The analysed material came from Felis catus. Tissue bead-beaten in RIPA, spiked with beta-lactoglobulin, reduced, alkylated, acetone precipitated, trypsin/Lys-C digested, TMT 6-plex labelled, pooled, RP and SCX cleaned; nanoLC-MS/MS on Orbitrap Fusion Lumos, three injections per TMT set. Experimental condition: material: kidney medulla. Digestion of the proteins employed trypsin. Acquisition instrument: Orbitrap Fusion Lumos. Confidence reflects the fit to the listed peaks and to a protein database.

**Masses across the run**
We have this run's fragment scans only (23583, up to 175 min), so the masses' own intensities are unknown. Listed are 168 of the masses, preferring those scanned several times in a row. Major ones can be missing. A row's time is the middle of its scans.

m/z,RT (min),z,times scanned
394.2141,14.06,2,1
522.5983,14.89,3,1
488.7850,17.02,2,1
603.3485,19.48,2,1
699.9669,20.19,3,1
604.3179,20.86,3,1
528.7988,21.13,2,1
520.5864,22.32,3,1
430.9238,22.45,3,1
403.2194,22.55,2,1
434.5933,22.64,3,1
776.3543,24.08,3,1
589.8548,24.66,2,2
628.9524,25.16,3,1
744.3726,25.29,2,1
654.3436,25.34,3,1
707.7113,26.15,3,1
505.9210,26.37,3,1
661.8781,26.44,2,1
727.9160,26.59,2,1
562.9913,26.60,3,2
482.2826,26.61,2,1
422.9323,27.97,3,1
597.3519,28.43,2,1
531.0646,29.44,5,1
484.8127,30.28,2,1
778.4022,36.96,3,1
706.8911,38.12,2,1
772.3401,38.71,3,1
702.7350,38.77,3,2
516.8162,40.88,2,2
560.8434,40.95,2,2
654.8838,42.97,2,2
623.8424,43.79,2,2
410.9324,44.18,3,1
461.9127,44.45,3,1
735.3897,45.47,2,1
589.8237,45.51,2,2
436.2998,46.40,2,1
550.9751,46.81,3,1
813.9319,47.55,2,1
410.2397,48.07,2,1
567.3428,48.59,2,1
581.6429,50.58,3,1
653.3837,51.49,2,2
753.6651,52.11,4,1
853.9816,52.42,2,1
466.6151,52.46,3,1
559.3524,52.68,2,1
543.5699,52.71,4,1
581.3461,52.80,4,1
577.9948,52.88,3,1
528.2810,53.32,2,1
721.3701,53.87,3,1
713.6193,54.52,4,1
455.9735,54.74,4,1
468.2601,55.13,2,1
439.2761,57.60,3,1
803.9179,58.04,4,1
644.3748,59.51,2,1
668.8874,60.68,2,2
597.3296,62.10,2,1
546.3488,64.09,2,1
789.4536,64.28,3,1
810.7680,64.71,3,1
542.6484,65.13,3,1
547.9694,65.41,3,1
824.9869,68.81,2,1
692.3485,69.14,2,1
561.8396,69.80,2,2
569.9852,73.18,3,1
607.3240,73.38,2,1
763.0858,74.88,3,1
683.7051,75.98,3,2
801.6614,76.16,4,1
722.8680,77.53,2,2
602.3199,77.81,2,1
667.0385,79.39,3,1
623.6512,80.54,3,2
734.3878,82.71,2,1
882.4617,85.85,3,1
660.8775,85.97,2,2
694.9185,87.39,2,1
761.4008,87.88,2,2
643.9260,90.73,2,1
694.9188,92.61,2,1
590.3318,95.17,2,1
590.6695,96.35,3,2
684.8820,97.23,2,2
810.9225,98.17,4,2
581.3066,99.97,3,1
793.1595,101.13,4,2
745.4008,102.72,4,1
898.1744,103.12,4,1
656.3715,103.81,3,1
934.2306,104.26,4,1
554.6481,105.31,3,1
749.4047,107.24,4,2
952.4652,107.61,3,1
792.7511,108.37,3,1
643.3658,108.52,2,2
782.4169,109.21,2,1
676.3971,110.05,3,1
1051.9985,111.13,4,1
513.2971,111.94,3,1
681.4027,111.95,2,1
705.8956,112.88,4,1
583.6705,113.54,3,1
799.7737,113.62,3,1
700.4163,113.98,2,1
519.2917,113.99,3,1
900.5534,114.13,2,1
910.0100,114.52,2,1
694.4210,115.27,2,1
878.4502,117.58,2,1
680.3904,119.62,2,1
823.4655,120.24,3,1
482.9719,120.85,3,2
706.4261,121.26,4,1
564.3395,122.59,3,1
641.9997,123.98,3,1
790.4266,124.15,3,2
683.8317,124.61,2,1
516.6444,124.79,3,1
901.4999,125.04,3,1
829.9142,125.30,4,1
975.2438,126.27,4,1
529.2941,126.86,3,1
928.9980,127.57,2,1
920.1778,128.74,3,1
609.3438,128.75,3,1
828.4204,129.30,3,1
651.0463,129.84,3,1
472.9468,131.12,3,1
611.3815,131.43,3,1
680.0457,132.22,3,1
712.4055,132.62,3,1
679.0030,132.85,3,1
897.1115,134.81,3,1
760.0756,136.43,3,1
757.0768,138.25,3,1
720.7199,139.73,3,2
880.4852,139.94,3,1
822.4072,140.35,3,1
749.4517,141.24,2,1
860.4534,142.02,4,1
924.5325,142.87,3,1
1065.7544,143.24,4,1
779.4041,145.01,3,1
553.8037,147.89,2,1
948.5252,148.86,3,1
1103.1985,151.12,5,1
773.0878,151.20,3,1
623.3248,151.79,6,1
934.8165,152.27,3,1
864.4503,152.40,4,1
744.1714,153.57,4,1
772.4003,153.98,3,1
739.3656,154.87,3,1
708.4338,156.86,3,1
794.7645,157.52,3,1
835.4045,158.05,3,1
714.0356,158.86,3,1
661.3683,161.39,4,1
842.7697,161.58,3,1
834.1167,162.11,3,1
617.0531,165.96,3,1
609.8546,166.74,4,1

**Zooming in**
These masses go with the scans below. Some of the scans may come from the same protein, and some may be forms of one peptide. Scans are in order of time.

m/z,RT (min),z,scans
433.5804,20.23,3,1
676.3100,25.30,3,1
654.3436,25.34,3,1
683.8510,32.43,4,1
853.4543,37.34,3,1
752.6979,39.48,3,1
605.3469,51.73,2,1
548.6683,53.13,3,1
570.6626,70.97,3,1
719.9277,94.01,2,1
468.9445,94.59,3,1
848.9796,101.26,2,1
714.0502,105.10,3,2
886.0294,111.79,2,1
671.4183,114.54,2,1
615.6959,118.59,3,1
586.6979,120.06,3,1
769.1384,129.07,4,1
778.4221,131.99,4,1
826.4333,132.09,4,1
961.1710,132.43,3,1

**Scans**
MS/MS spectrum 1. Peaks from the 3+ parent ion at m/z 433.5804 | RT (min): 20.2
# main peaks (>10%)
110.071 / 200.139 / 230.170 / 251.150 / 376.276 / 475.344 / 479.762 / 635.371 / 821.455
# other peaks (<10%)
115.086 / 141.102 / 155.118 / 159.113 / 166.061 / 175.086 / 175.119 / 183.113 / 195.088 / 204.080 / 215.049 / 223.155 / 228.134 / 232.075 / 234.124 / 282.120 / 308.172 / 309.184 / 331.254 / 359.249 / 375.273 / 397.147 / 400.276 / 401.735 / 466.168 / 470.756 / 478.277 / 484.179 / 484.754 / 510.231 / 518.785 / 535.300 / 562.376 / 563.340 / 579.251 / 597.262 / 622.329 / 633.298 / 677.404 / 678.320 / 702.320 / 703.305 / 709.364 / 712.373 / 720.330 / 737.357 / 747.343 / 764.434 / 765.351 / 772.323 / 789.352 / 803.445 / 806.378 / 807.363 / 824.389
Fragment annotation: 110.071 = immonium H, 195.088 = internal HG, 200.139 = a2, 223.155 = internal IH-28, 228.134 = b2, 230.170 = intact tag, 251.150 = internal IH, 282.120 = internal HGS, 308.172 = internal IHG, 359.249 = y1-17, 376.276 = y1, 397.147 = internal HGSD, 470.756 = y7-18^2, 475.344 = y2, 478.277 = b4, 479.762 = y7^2, 535.300 = b5, 562.376 = y3, 622.329 = b6, 677.404 = y4, 709.364 = a7, 720.330 = b7-17, 737.357 = b7, 764.434 = y5, 803.445 = y6-18, 806.378 = b8-18, 807.363 = b8-17, 821.455 = y6, 824.389 = b8
Candidate: NIIHGSDSVK[+229.1629] - 99%
From: Nucleoside diphosphate kinase (NME2, A0ABI7Y4P9)

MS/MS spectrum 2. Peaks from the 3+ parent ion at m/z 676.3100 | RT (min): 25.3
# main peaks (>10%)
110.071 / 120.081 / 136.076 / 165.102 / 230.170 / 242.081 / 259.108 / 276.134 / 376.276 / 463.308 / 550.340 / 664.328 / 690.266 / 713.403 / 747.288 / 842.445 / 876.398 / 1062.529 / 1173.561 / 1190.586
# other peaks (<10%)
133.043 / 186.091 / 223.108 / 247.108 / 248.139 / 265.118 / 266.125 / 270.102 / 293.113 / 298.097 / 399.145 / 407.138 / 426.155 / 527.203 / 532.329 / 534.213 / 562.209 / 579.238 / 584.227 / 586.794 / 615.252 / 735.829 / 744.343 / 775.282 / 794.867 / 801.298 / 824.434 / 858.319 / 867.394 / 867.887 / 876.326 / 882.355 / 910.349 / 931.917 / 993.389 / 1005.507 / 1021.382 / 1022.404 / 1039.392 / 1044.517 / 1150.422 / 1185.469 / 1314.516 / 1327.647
Fragment annotation: 110.071 = immonium H, 120.081 = immonium F, 133.043 = immonium C(cam), 136.076 = immonium Y, 230.170 = intact tag, 247.108 = internal YT-18, 248.139 = a2, 259.108 = b2-17, 265.118 = internal YT, 266.125 = internal HQ, 270.102 = internal C[+57.0215]H-28, 276.134 = b2, 293.113 = internal YE, 298.097 = internal C[+57.0215]H, 376.276 = y1, 399.145 = internal TC[+57.0215]H, 426.155 = internal C[+57.0215]HQ, 463.308 = y2, 527.203 = internal TC[+57.0215]HQ, 532.329 = y3-18, 550.340 = y3, 562.209 = internal YTC[+57.0215]H, 586.794 = y8-18^2, 664.328 = y9^2, 713.403 = y4, 735.829 = y10-17^2, 744.343 = y10^2, 794.867 = y11^2, 824.434 = y5-18, 842.445 = y5, 867.394 = y12-18^2, 867.887 = y12-17^2, 876.398 = y12^2, 931.917 = y13-17^2, 1005.507 = y6, 1044.517 = y7-18, 1062.529 = y7, 1173.561 = y8-17, 1185.469 = b9, 1190.586 = y8, 1314.516 = b10, 1327.647 = y9
Candidate: FQYTC[+57.0215]HQGYEYSSK[+229.1629] - 99%
From: Sushi domain-containing protein (CFH, A0ABI7ZF47)

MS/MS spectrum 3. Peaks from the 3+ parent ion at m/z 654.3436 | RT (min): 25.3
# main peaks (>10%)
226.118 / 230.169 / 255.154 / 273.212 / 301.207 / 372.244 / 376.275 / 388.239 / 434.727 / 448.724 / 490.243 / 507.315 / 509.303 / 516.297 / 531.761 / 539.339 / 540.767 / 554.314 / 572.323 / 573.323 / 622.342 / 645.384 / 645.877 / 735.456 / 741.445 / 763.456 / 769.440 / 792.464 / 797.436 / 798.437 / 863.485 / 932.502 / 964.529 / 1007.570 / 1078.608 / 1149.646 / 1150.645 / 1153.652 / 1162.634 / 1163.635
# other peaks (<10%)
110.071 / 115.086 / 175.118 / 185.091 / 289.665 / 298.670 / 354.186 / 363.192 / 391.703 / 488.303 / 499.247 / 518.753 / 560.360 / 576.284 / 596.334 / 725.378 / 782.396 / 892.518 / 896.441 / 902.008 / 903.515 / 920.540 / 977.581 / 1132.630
Fragment annotation: 110.071 = immonium H, 230.169 = intact tag, 255.154 = b3^2, 273.212 = a1, 289.665 = b4-18^2, 298.670 = b4^2, 301.207 = b1, 354.186 = b5-18^2, 363.192 = b5^2, 372.244 = b2, 376.275 = y1, 391.703 = b6^2, 448.724 = b7^2, 490.243 = b8-18^2, 499.247 = b8^2, 507.315 = y2, 509.303 = b3, 540.767 = b9-18^2, 576.284 = b10-18^2, 596.334 = b4, 622.342 = y3, 725.378 = b5, 782.396 = b6, 863.485 = y6, 896.441 = b7, 964.529 = y7
Candidate: [+229.1629]-AAHSEGNTTAGLDMK[+229.1629] - 99%
From: T-complex protein 1 subunit beta (CCT2, A0ABI7WXP9)

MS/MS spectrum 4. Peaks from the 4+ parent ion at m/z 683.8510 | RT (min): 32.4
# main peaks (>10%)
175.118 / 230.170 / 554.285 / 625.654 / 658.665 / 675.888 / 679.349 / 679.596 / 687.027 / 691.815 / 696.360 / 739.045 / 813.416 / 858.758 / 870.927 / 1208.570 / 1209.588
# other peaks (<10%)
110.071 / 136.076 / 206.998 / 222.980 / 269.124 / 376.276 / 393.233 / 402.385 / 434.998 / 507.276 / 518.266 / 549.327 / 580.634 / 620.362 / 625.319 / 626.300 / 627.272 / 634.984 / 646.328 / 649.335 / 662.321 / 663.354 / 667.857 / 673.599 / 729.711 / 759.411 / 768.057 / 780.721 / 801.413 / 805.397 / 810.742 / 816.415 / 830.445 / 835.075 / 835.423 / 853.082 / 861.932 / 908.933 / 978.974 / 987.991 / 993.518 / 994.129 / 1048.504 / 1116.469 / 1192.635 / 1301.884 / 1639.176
Fragment annotation: 136.076 = immonium Y, 175.118 = y1, 230.170 = intact tag, 393.233 = b1, 507.276 = b2, 518.266 = y4, 554.285 = b7^2, 580.634 = b10^3, 620.362 = b3, 634.984 = b11^3, 646.328 = y5, 658.665 = b12^3, 675.888 = y9^2, 679.349 = parent-18^4, 679.596 = parent-17^4, 691.815 = b9^2, 696.360 = b13^3, 739.045 = b14^3, 759.411 = y6, 768.057 = b15^3, 780.721 = y17^3, 810.742 = b16^3, 813.416 = y11^2, 830.445 = y7, 861.932 = b10-17^2, 870.927 = y12^2, 978.974 = b12-17^2, 993.518 = y8, 1048.504 = y15-17^2
Candidate: [+229.1629]-YNISREDC[+57.0215]DK[+229.1629]YALQSQQR - 99%
From: Acetyl-CoA acyltransferase 2 (ACAA2, A0ABI7Y556)

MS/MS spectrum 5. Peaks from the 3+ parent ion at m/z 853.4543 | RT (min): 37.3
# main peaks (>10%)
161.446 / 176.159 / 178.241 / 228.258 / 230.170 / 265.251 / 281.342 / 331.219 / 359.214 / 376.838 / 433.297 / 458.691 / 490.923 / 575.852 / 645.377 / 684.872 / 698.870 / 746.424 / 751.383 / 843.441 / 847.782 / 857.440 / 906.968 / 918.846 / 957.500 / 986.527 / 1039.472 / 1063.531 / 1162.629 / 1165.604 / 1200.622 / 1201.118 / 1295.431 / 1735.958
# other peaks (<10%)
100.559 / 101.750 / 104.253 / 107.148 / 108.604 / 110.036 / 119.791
Fragment annotation: 230.170 = intact tag, 331.219 = a1, 359.214 = b1, 433.297 = y2, 645.377 = y4, 698.870 = b7^2, 746.424 = y5, 751.383 = b4, 847.782 = parent-17^3, 857.440 = b10^2, 906.968 = b11^2, 957.500 = b12^2, 1039.472 = b6, 1063.531 = b14^2, 1162.629 = y9
Candidate: [+229.1629]-ETQYQC[+57.0215]K[+229.1629]PGYVTPDGK[+229.1629] - 99%
From: Sushi domain-containing protein (CFH, A0ABI7ZF47)

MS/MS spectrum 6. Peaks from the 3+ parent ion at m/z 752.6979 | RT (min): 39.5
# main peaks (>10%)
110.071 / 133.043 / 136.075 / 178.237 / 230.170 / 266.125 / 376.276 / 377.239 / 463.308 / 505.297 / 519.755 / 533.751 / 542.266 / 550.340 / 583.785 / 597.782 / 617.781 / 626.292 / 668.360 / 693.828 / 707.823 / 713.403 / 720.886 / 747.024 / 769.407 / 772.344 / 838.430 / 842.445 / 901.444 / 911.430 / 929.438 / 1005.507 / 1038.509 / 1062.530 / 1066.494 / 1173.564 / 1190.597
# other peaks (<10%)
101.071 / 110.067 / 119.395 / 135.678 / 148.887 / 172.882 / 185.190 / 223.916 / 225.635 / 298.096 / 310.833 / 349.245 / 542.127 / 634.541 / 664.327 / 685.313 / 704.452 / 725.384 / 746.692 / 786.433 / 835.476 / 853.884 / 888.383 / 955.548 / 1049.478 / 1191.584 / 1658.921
Relative to scan 2, this peptide measures about 229.16 Da heavier. Recurring here: scan 2's y2, y3, y4, y5, y6, y7, y8 and y9^2. Moved by the same mass: scan 2's b2 to 505.297.
Fragment annotation: 101.071 = immonium Q, 110.071 = immonium H, 133.043 = immonium C(cam), 136.075 = immonium Y, 230.170 = intact tag, 266.125 = internal HQ, 298.096 = internal C[+57.0215]H, 349.245 = a1, 376.276 = y1, 377.239 = b1, 463.308 = y2, 505.297 = b2, 533.751 = b6^2, 550.340 = y3, 597.782 = b7^2, 617.781 = b8-17^2, 626.292 = b8^2, 664.327 = y9^2, 668.360 = b3, 707.823 = b9^2, 713.403 = y4, 746.692 = parent-18^3, 747.024 = parent-17^3, 769.407 = b4, 772.344 = b10^2, 842.445 = y5, 853.884 = b11^2, 888.383 = b12-18^2, 901.444 = a5, 911.430 = b5-18, 929.438 = b5, 1005.507 = y6, 1038.509 = a6, 1049.478 = b6-17, 1062.530 = y7, 1066.494 = b6, 1173.564 = y8-17, 1190.597 = y8
Candidate: [+229.1629]-FQYTC[+57.0215]HQGYEYSSK[+229.1629] - 99%
From: Sushi domain-containing protein (CFH, A0ABI7ZF47)

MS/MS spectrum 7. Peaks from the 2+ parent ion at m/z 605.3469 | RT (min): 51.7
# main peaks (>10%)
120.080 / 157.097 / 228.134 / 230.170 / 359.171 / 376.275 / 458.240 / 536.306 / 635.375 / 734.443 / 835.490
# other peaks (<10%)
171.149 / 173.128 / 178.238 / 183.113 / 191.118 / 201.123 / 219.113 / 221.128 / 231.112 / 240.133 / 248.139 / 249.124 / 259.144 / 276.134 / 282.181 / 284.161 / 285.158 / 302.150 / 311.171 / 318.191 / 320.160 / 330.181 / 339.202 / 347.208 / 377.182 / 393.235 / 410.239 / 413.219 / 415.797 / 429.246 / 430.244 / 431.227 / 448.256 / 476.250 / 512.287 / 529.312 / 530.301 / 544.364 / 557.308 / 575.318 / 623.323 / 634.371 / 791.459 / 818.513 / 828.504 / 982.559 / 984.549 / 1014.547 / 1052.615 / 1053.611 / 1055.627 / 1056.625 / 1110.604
Fragment annotation: 120.080 = immonium F, 157.097 = b2, 173.128 = internal TV-28, 183.113 = internal TV-18, 191.118 = internal AF-28, 201.123 = internal TV, 219.113 = internal AF, 221.128 = internal FT-28, 228.134 = b3, 230.170 = intact tag, 231.112 = internal FT-18, 249.124 = internal FT, 276.134 = internal GAF, 302.150 = internal AFT-18, 320.160 = internal AFT, 376.275 = y1, 377.182 = internal GAFT, 448.256 = a5, 458.240 = b5-18, 476.250 = b5, 536.306 = y2, 557.308 = b6-18, 575.318 = b6, 635.375 = y3, 734.443 = y4, 835.490 = y5, 982.559 = y6
Candidate: VGAFTVVC[+57.0215]K[+229.1629] - 99%
From: Aspartate aminotransferase (GOT2, A0ABI7W0V2)

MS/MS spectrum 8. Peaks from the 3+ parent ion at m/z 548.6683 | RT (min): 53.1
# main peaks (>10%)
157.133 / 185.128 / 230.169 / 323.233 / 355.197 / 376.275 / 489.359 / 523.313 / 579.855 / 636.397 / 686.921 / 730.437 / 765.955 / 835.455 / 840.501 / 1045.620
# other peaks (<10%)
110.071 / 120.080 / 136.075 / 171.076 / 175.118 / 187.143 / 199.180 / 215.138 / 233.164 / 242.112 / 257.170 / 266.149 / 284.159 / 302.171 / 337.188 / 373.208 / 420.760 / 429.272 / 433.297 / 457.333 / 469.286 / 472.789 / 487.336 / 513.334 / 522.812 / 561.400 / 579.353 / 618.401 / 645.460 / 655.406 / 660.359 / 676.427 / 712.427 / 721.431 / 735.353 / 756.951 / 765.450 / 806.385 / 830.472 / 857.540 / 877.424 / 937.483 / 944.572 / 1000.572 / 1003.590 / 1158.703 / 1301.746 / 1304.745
Fragment annotation: 157.133 = a2, 185.128 = b2, 187.143 = internal TI-28, 215.138 = internal TI, 230.169 = intact tag, 284.159 = internal STI-18, 302.171 = internal STI, 323.233 = y3^2, 355.197 = b4-18, 373.208 = b4, 376.275 = y1, 420.760 = y5-17^2, 429.272 = y5^2, 472.789 = y6^2, 523.313 = y7^2, 579.855 = y8^2, 636.397 = y9^2, 645.460 = y3, 686.921 = y10^2, 721.431 = y11-18^2, 730.437 = y11^2, 756.951 = y12-18^2, 765.955 = y12^2, 857.540 = y5, 944.572 = y6, 1045.620 = y7, 1158.703 = y8
Candidate: IASTILTSPDLRK[+229.1629] - 99%
From: Aspartate aminotransferase (GOT2, A0ABI7W0V2)

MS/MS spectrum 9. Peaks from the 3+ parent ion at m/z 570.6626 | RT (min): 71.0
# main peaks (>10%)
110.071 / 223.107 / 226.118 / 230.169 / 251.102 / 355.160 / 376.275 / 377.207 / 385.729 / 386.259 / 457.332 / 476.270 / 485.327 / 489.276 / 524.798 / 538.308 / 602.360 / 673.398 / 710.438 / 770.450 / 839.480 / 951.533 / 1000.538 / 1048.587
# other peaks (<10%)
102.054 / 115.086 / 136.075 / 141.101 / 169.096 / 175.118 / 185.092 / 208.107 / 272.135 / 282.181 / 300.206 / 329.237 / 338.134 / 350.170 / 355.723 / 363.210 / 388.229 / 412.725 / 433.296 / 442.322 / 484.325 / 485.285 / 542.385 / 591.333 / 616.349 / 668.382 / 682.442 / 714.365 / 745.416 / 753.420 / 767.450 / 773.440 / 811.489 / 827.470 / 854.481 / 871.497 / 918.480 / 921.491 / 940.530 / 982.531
Fragment annotation: 102.054 = immonium E, 141.101 = internal PA-28, 169.096 = internal PA, 175.118 = y1, 226.118 = internal PQ, 230.169 = intact tag, 272.135 = y2-17, 282.181 = internal PAL, 329.237 = b1, 355.160 = internal PQE, 385.729 = y7^2, 386.259 = b2, 388.229 = y3, 457.332 = a3, 485.327 = b3, 489.276 = y4, 602.360 = y5, 673.398 = y6, 682.442 = a5, 710.438 = b5, 753.420 = y7-17, 770.450 = y7, 811.489 = a6, 839.480 = b6, 871.497 = y8, 940.530 = b7, 982.531 = y9-18, 1000.538 = y9
Candidate: [+229.1629]-VGVPQETPALTVNR - 99%
From: Acetyl-CoA acyltransferase 2 (ACAA2, A0ABI7Y556)

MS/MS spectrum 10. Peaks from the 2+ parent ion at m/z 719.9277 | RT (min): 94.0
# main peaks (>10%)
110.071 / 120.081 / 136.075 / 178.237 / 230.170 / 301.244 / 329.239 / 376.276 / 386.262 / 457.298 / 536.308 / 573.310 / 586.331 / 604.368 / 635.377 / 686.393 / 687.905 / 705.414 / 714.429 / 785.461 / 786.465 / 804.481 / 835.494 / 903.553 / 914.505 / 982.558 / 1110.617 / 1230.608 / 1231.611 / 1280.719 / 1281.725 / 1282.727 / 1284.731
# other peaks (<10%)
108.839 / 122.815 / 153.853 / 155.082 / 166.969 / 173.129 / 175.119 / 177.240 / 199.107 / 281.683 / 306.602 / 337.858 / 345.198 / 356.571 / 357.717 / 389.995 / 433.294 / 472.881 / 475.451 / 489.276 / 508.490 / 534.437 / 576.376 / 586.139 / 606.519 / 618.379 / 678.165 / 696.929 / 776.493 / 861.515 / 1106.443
Against scan 7, the neutral mass is about 229.16 Da heavier. Shared peaks include scan 7's y1, y2, y3, y5 and y6. Moved by the same mass: that scan's b2 to 386.262, b3 to 457.298, b5 to 705.414, b6 to 804.481.
Fragment annotation: 120.081 = immonium F, 230.170 = intact tag, 301.244 = a1, 329.239 = b1, 376.276 = y1, 386.262 = b2, 457.298 = b3, 536.308 = y2, 576.376 = a4, 604.368 = b4, 635.377 = y3, 705.414 = b5, 776.493 = a6, 804.481 = b6, 835.494 = y5, 903.553 = b7, 982.558 = y6, 1110.617 = y8
Candidate: [+229.1629]-VGAFTVVC[+57.0215]K[+229.1629] - 99%
From: Aspartate aminotransferase (GOT2, A0ABI7W0V2)

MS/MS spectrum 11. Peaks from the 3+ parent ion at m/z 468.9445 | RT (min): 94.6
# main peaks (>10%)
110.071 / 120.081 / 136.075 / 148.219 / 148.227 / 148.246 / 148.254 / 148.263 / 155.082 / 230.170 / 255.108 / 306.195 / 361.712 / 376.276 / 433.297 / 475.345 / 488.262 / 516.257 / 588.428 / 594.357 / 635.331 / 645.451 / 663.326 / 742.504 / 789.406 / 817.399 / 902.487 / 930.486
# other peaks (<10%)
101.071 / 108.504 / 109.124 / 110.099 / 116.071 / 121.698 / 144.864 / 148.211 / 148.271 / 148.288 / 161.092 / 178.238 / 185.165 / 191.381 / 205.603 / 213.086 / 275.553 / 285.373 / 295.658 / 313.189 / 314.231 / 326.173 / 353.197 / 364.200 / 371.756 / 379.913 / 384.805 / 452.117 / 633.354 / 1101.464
Fragment annotation: 120.081 = immonium F, 155.082 = internal PG, 230.170 = intact tag, 255.108 = b2-17, 371.756 = y5^2, 376.276 = y1, 475.345 = y2, 488.262 = a4, 516.257 = b4, 588.428 = y3, 635.331 = a5, 645.451 = y4, 663.326 = b5, 742.504 = y5, 789.406 = a7, 817.399 = b7, 902.487 = a8, 930.486 = b8
Candidate: DRPFFPGLVK[+229.1629] - 99%
From: Nucleoside diphosphate kinase (NME2, A0ABI7Y4P9)

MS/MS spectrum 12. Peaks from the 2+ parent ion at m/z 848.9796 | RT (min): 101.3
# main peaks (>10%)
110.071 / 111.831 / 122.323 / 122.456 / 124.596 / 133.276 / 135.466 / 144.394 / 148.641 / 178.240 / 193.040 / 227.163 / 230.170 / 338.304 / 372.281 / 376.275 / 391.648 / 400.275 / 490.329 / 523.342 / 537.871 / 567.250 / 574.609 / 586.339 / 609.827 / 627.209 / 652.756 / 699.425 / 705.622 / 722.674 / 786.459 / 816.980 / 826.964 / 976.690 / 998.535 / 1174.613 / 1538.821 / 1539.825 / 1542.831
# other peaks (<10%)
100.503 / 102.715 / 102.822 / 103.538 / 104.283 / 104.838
Fragment annotation: 230.170 = intact tag, 372.281 = a2, 376.275 = y1, 400.275 = b2, 523.342 = y2, 586.339 = b4, 699.425 = b5, 786.459 = b6, 998.535 = y7, 1174.613 = b10
Candidate: [+229.1629]-GLGEISTASEFK[+229.1629] - 99%
From: Neural cell adhesion molecule 1 (NCAM1, A0ABI7ZJP6)

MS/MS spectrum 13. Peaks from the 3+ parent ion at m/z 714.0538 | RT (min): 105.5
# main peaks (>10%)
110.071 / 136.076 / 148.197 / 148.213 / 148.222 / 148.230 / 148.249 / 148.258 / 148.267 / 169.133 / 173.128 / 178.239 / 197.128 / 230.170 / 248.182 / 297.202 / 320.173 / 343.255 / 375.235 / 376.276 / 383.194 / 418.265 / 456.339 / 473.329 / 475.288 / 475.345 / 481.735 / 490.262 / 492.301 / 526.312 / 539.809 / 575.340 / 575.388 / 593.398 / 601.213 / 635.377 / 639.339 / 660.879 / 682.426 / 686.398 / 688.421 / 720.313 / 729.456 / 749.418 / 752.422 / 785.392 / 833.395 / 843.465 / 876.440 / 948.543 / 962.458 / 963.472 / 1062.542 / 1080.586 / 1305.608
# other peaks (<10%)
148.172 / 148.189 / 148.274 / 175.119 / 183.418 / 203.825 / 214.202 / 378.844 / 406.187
Fragment annotation: 110.071 = immonium H, 175.119 = y1, 230.170 = intact tag, 297.202 = b3^2, 343.255 = b1, 375.235 = y3, 418.265 = b5^2, 456.339 = b2, 475.288 = b7^2, 490.262 = y4, 539.809 = b8^2, 575.388 = b3-18, 593.398 = b3, 876.440 = y8, 963.472 = y9, 1062.542 = y10
Candidate: [+229.1629]-ILHIEGGEVSGTIDDSIR - 99%
From: UDP-N-acetylglucosamine 2-epimerase domain-containing protein (GNE, A0ABI7WWR0)

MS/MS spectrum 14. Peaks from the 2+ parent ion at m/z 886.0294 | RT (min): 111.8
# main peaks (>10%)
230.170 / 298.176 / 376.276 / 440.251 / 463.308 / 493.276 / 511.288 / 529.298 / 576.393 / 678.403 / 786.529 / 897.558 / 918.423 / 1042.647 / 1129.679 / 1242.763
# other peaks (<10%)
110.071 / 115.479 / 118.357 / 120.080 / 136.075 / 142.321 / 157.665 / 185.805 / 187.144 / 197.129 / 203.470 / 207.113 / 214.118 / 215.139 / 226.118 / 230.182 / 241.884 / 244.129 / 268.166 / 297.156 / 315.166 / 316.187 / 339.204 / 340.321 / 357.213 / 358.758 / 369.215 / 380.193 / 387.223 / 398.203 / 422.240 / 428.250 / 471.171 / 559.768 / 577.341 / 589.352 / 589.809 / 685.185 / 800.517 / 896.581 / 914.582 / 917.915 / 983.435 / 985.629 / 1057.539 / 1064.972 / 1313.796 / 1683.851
Fragment annotation: 187.144 = a2, 197.129 = b2-18, 214.118 = internal AAA, 215.139 = b2, 226.118 = internal QP, 230.170 = intact tag, 244.129 = internal TAA, 297.156 = internal AQP, 298.176 = b3-18, 315.166 = internal TAAA, 316.187 = b3, 339.204 = internal QPL, 357.213 = internal LTAA, 369.215 = b4-18, 376.276 = y1, 387.223 = b4, 440.251 = b5-18, 463.308 = y2, 511.288 = b6-18, 529.298 = b6, 576.393 = y3, 786.529 = y5, 896.581 = y6-18, 897.558 = y6-17, 914.582 = y6, 985.629 = y7, 1042.647 = y8, 1129.679 = y9, 1242.763 = y10, 1313.796 = y11
Candidate: TLTAAAISGAQPLLSK[+229.1629] - 99%
From: Perilipin (PLIN3, A0ABI8AS21)

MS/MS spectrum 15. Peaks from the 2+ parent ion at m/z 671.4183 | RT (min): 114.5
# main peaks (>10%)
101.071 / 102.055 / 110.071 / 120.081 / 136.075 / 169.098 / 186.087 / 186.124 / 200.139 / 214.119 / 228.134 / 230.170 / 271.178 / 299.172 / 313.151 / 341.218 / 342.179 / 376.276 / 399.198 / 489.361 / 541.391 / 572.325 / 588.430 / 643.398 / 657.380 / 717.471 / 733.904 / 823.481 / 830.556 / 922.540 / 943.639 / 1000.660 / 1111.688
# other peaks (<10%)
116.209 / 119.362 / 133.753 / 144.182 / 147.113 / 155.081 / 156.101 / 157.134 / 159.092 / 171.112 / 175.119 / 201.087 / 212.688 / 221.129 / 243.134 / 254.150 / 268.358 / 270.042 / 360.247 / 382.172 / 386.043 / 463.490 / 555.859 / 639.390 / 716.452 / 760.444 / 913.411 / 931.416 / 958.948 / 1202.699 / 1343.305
Fragment annotation: 101.071 = immonium Q, 102.055 = immonium E, 171.112 = internal GI, 186.087 = internal QG, 186.124 = a2, 200.139 = internal VQ-28, 214.119 = b2, 228.134 = internal VQ, 230.170 = intact tag, 243.134 = internal IE, 299.172 = internal QGI, 342.179 = b3, 376.276 = y1, 382.172 = b4-17, 399.198 = b4, 489.361 = y2, 555.859 = y8-18^2, 588.430 = y3, 717.471 = y4, 830.556 = y5, 943.639 = y6, 1000.660 = y7, 1111.688 = y8-17
Candidate: NVQGIIEVLK[+229.1629] - 99%
From: PROP1-like PPR domain-containing protein (LRPPRC, A0ABI7XU63)

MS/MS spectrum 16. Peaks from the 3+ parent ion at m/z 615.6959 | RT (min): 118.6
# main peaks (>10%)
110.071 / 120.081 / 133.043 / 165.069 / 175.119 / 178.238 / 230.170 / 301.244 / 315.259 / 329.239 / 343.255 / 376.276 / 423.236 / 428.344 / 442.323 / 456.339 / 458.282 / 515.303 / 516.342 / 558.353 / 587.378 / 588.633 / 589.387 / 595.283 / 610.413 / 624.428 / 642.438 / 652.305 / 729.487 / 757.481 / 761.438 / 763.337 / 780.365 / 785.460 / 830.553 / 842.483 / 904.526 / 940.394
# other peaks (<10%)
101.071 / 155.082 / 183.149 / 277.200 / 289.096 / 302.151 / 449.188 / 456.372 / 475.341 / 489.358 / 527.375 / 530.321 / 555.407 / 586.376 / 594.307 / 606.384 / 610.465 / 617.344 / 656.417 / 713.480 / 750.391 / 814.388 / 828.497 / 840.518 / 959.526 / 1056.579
Fragment annotation: 230.170 = intact tag, 315.259 = a1, 343.255 = b1, 376.276 = y1, 428.344 = a2, 456.339 = b2, 475.341 = y2, 527.375 = b3, 589.387 = y3, 656.417 = b4, 785.460 = b5, 842.483 = b6, 904.526 = y6, 1056.579 = b8
Candidate: [+229.1629]-LIAEEGVDSLNVK[+229.1629] - 99%
From: Mitochondrial proton/calcium exchanger protein (LETM1, A0ABI7YK53)

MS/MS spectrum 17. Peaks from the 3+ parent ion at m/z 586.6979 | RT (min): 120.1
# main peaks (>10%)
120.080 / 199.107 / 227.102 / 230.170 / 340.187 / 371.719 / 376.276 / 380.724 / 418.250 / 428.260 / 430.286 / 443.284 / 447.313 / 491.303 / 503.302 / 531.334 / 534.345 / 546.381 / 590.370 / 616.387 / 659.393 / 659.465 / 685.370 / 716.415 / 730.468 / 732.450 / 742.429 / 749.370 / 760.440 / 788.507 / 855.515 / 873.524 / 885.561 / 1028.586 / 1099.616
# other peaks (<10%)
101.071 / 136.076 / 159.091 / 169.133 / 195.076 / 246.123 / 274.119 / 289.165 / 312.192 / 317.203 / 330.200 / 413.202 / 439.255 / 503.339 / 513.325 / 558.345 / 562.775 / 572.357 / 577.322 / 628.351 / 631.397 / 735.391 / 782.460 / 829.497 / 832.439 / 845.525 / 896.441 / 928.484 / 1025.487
Fragment annotation: 101.071 = immonium Q, 199.107 = internal PE-28, 227.102 = internal PE, 230.170 = intact tag, 312.192 = internal TLP, 317.203 = b1, 340.187 = internal LPE, 376.276 = y1, 418.250 = b2, 430.286 = y2-17, 439.255 = internal PEIV, 443.284 = y6^2, 447.313 = y2, 503.339 = a3, 513.325 = b3-18, 531.334 = b3, 546.381 = y3, 631.397 = a4, 659.393 = b4, 659.465 = y4, 732.450 = a5, 742.429 = b5-18, 760.440 = b5, 788.507 = y5, 845.525 = a6, 855.515 = b6-18, 873.524 = b6, 885.561 = y6, 1099.616 = b8
Candidate: [+229.1629]-STLQTLPEIVAK[+229.1629] - 99%
From: Mitochondrial proton/calcium exchanger protein (LETM1, A0ABI7YK53)

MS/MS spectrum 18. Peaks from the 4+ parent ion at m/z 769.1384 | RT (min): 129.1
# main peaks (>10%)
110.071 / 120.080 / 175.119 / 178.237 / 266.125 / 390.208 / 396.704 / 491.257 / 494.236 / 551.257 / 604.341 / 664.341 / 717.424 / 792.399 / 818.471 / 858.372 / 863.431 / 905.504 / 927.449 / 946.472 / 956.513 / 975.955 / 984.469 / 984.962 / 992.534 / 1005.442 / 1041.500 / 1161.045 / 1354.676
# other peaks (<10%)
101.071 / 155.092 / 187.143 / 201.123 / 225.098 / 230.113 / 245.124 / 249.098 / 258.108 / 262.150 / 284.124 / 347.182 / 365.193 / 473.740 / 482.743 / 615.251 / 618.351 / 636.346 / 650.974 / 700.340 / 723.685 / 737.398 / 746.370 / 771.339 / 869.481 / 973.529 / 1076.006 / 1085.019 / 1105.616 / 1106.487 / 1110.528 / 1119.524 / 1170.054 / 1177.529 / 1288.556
Fragment annotation: 101.071 = immonium Q, 110.071 = immonium H, 120.080 = immonium F, 175.119 = y1, 201.123 = internal LS, 225.098 = internal HS, 230.113 = internal TQ, 245.124 = y2-17, 249.098 = b2-17, 262.150 = y2, 266.125 = b2, 347.182 = b3-18, 365.193 = b3, 390.208 = y3, 396.704 = b7^2, 473.740 = b9-18^2, 482.743 = b9^2, 491.257 = y4, 494.236 = b4, 551.257 = b5, 604.341 = y5, 636.346 = a6, 664.341 = b6, 717.424 = y6, 723.685 = b20^3, 746.370 = b14^2, 792.399 = b7, 818.471 = y7, 863.431 = b8, 905.504 = y8, 927.449 = b17^2, 946.472 = b9-18, 975.955 = b18-18^2, 984.962 = b18^2, 992.534 = y9, 1041.500 = b19^2, 1076.006 = b20-18^2, 1085.019 = b20^2, 1105.616 = y10, 1119.524 = b21-18^2, 1170.054 = b22-18^2, 1354.676 = b13
Candidate: HQVEGLQATFSGVHSFQDLSSTILTQSR - 99%
From: Perilipin (PLIN3, A0ABI8AS21)

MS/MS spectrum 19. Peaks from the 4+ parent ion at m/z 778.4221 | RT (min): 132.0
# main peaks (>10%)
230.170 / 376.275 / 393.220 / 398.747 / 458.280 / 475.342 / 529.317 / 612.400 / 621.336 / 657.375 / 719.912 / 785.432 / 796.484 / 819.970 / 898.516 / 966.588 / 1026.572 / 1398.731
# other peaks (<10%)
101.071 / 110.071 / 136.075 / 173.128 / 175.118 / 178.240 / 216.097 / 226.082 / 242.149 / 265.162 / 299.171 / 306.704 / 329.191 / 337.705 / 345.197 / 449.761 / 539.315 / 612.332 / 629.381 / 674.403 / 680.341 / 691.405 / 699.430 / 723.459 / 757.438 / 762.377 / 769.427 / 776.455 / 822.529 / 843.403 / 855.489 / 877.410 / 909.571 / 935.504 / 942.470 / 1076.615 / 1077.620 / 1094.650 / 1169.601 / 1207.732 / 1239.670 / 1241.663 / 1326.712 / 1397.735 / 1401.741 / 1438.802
Fragment annotation: 101.071 = immonium Q, 110.071 = immonium H, 216.097 = internal NT, 230.170 = intact tag, 242.149 = internal QL, 299.171 = internal IQG, 306.704 = y3^2, 345.197 = b1, 376.275 = y1, 398.747 = y5^2, 458.280 = b2, 475.342 = y2, 529.317 = b3, 539.315 = y8-17^2, 612.400 = y3, 629.381 = a4, 657.375 = b4, 691.405 = y11^2, 699.430 = y4, 719.912 = y12^2, 757.438 = a5, 776.455 = y13^2, 785.432 = b5, 796.484 = y5, 819.970 = y14^2, 855.489 = y15^2, 898.516 = b6, 909.571 = y6, 935.504 = y16^2, 966.588 = y7, 1026.572 = b7, 1077.620 = y8-17, 1094.650 = y8, 1207.732 = y9, 1241.663 = b9
Candidate: [+229.1629]-DIAQQLQNTC[+57.0215]ASLGSSIQGLPSHVK[+229.1629] - 99%
From: Perilipin (PLIN3, A0ABI8AS21)

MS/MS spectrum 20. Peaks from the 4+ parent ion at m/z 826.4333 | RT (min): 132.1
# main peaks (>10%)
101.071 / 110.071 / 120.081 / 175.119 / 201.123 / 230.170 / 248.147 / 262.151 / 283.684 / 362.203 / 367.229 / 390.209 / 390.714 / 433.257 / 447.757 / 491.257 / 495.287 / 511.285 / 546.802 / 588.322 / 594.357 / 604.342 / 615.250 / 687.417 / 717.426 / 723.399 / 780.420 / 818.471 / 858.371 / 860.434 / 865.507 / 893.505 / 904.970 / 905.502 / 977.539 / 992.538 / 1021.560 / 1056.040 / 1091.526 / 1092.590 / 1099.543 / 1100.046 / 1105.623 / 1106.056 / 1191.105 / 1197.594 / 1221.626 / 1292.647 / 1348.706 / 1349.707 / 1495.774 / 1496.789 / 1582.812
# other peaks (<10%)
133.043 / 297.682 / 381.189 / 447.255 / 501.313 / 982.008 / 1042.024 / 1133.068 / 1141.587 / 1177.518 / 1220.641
Relative to scan 18, the neutral mass is about 229.18 Da heavier. Shared peaks include scan 18's y3, y4, y5, y6, y7, y8, y9 and y10. Moved by the same mass, divided by the ion's charge: that scan's b4 to 723.399, b5 to 780.420, b6 to 893.505, b7 to 1021.560, b7^2 to 511.285.
Fragment annotation: 101.071 = immonium Q, 110.071 = immonium H, 120.081 = immonium F, 175.119 = y1, 201.123 = internal LS, 230.170 = intact tag, 248.147 = b2^2, 262.151 = y2, 297.682 = b3^2, 362.203 = b4^2, 367.229 = b1, 381.189 = internal SGVH, 390.209 = y3, 390.714 = b5^2, 447.255 = b6^2, 491.257 = y4, 495.287 = b2, 511.285 = b7^2, 546.802 = b8^2, 588.322 = b9-18^2, 594.357 = b3, 604.342 = y5, 717.426 = y6, 723.399 = b4, 780.420 = b5, 818.471 = y7, 860.434 = y15^2, 865.507 = a6, 893.505 = b6, 905.502 = y8, 992.538 = y9, 1021.560 = b7, 1042.024 = b17^2, 1092.590 = b8, 1099.543 = b18^2, 1100.046 = b18^2 M+1, 1105.623 = y10, 1106.056 = y20^2, 1133.068 = y21-17^2, 1220.641 = y11, 1348.706 = y12, 1349.707 = y12 M+1, 1495.774 = y13, 1496.789 = y13 M+1, 1582.812 = y14
Candidate: [+229.1629]-HQVEGLQATFSGVHSFQDLSSTILTQSR - 99%
From: Perilipin (PLIN3, A0ABI8AS21)

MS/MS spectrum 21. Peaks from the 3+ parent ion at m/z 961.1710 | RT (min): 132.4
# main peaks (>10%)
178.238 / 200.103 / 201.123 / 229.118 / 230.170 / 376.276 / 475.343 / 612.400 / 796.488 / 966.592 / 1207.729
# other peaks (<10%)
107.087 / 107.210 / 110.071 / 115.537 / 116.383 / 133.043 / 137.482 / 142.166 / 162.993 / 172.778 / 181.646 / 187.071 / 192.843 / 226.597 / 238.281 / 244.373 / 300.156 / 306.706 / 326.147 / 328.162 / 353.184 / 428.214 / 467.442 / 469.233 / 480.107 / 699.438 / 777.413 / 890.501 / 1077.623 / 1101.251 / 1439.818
Against scan 19, the neutral mass is about 229.17 Da lighter. The peaks in common include scan 19's y1, y2, y3, y3^2, y4, y5, y7 and y9. Shifted by that mass: scan 19's b2 to 229.118, b3 to 300.156, b4 to 428.214.
Fragment annotation: 110.071 = immonium H, 133.043 = immonium C(cam), 200.103 = internal AQ, 201.123 = a2, 229.118 = b2, 230.170 = intact tag, 300.156 = b3, 306.706 = y3^2, 328.162 = internal AQQ, 376.276 = y1, 428.214 = b4, 475.343 = y2, 612.400 = y3, 699.438 = y4, 796.488 = y5, 966.592 = y7, 1077.623 = y8-17, 1207.729 = y9
Candidate: DIAQQLQNTC[+57.0215]ASLGSSIQGLPSHVK[+229.1629] - 90%
From: Perilipin (PLIN3, A0ABI8AS21)

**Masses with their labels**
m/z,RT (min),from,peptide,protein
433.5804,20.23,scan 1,NIIHGSDSVK[+229.1629],NME2
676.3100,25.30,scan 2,FQYTC[+57.0215]HQGYEYSSK[+229.1629],CFH
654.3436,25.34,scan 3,[+229.1629]-AAHSEGNTTAGLDMK[+229.1629],CCT2
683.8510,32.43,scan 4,[+229.1629]-YNISREDC[+57.0215]DK[+229.1629]YALQSQQR,ACAA2
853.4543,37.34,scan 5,[+229.1629]-ETQYQC[+57.0215]K[+229.1629]PGYVTPDGK[+229.1629],CFH
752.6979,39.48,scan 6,[+229.1629]-FQYTC[+57.0215]HQGYEYSSK[+229.1629],CFH
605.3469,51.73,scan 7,VGAFTVVC[+57.0215]K[+229.1629],GOT2
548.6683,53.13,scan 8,IASTILTSPDLRK[+229.1629],GOT2
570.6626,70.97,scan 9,[+229.1629]-VGVPQETPALTVNR,ACAA2
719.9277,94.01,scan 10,[+229.1629]-VGAFTVVC[+57.0215]K[+229.1629],GOT2
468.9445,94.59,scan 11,DRPFFPGLVK[+229.1629],NME2
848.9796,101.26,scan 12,[+229.1629]-GLGEISTASEFK[+229.1629],NCAM1
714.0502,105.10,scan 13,[+229.1629]-ILHIEGGEVSGTIDDSIR,GNE
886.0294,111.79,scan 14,TLTAAAISGAQPLLSK[+229.1629],PLIN3
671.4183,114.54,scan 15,NVQGIIEVLK[+229.1629],LRPPRC
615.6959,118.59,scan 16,[+229.1629]-LIAEEGVDSLNVK[+229.1629],LETM1
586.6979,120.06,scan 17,[+229.1629]-STLQTLPEIVAK[+229.1629],LETM1
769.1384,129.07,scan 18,HQVEGLQATFSGVHSFQDLSSTILTQSR,PLIN3
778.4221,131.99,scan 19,[+229.1629]-DIAQQLQNTC[+57.0215]ASLGSSIQGLPSHVK[+229.1629],PLIN3
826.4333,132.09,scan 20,[+229.1629]-HQVEGLQATFSGVHSFQDLSSTILTQSR,PLIN3
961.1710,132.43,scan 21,DIAQQLQNTC[+57.0215]ASLGSSIQGLPSHVK[+229.1629],PLIN3

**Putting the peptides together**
- Scans 1 and 11: 2 peptides of Nucleoside diphosphate kinase (NME2, A0ABI7Y4P9). These scans cover residues 57-66 and 115-124 of its 152 residues.
- Scans 2, 5 and 6: 2 peptides of Sushi domain-containing protein (CFH, A0ABI7ZF47). These scans cover residues 233-246 and 472-487 of its 1181 residues.
- Scans 4 and 9: 2 peptides of Acetyl-CoA acyltransferase 2 (ACAA2, A0ABI7Y556). These scans cover residues 77-90 and 172-189 of its 397 residues.
- Scans 7, 8 and 10: 2 peptides of Aspartate aminotransferase (GOT2, A0ABI7W0V2). These scans cover residues 245-253 and 283-295 of its 387 residues.
- Scans 14, 18, 19, 20 and 21: 3 peptides of Perilipin (PLIN3, A0ABI8AS21). These scans cover residues 75-90, 342-366 and 374-401 of its 444 residues.
- Scans 16 and 17: 2 peptides of Mitochondrial proton/calcium exchanger protein (LETM1, A0ABI7YK53). These scans cover residues 360-372 and 434-445 of its 805 residues.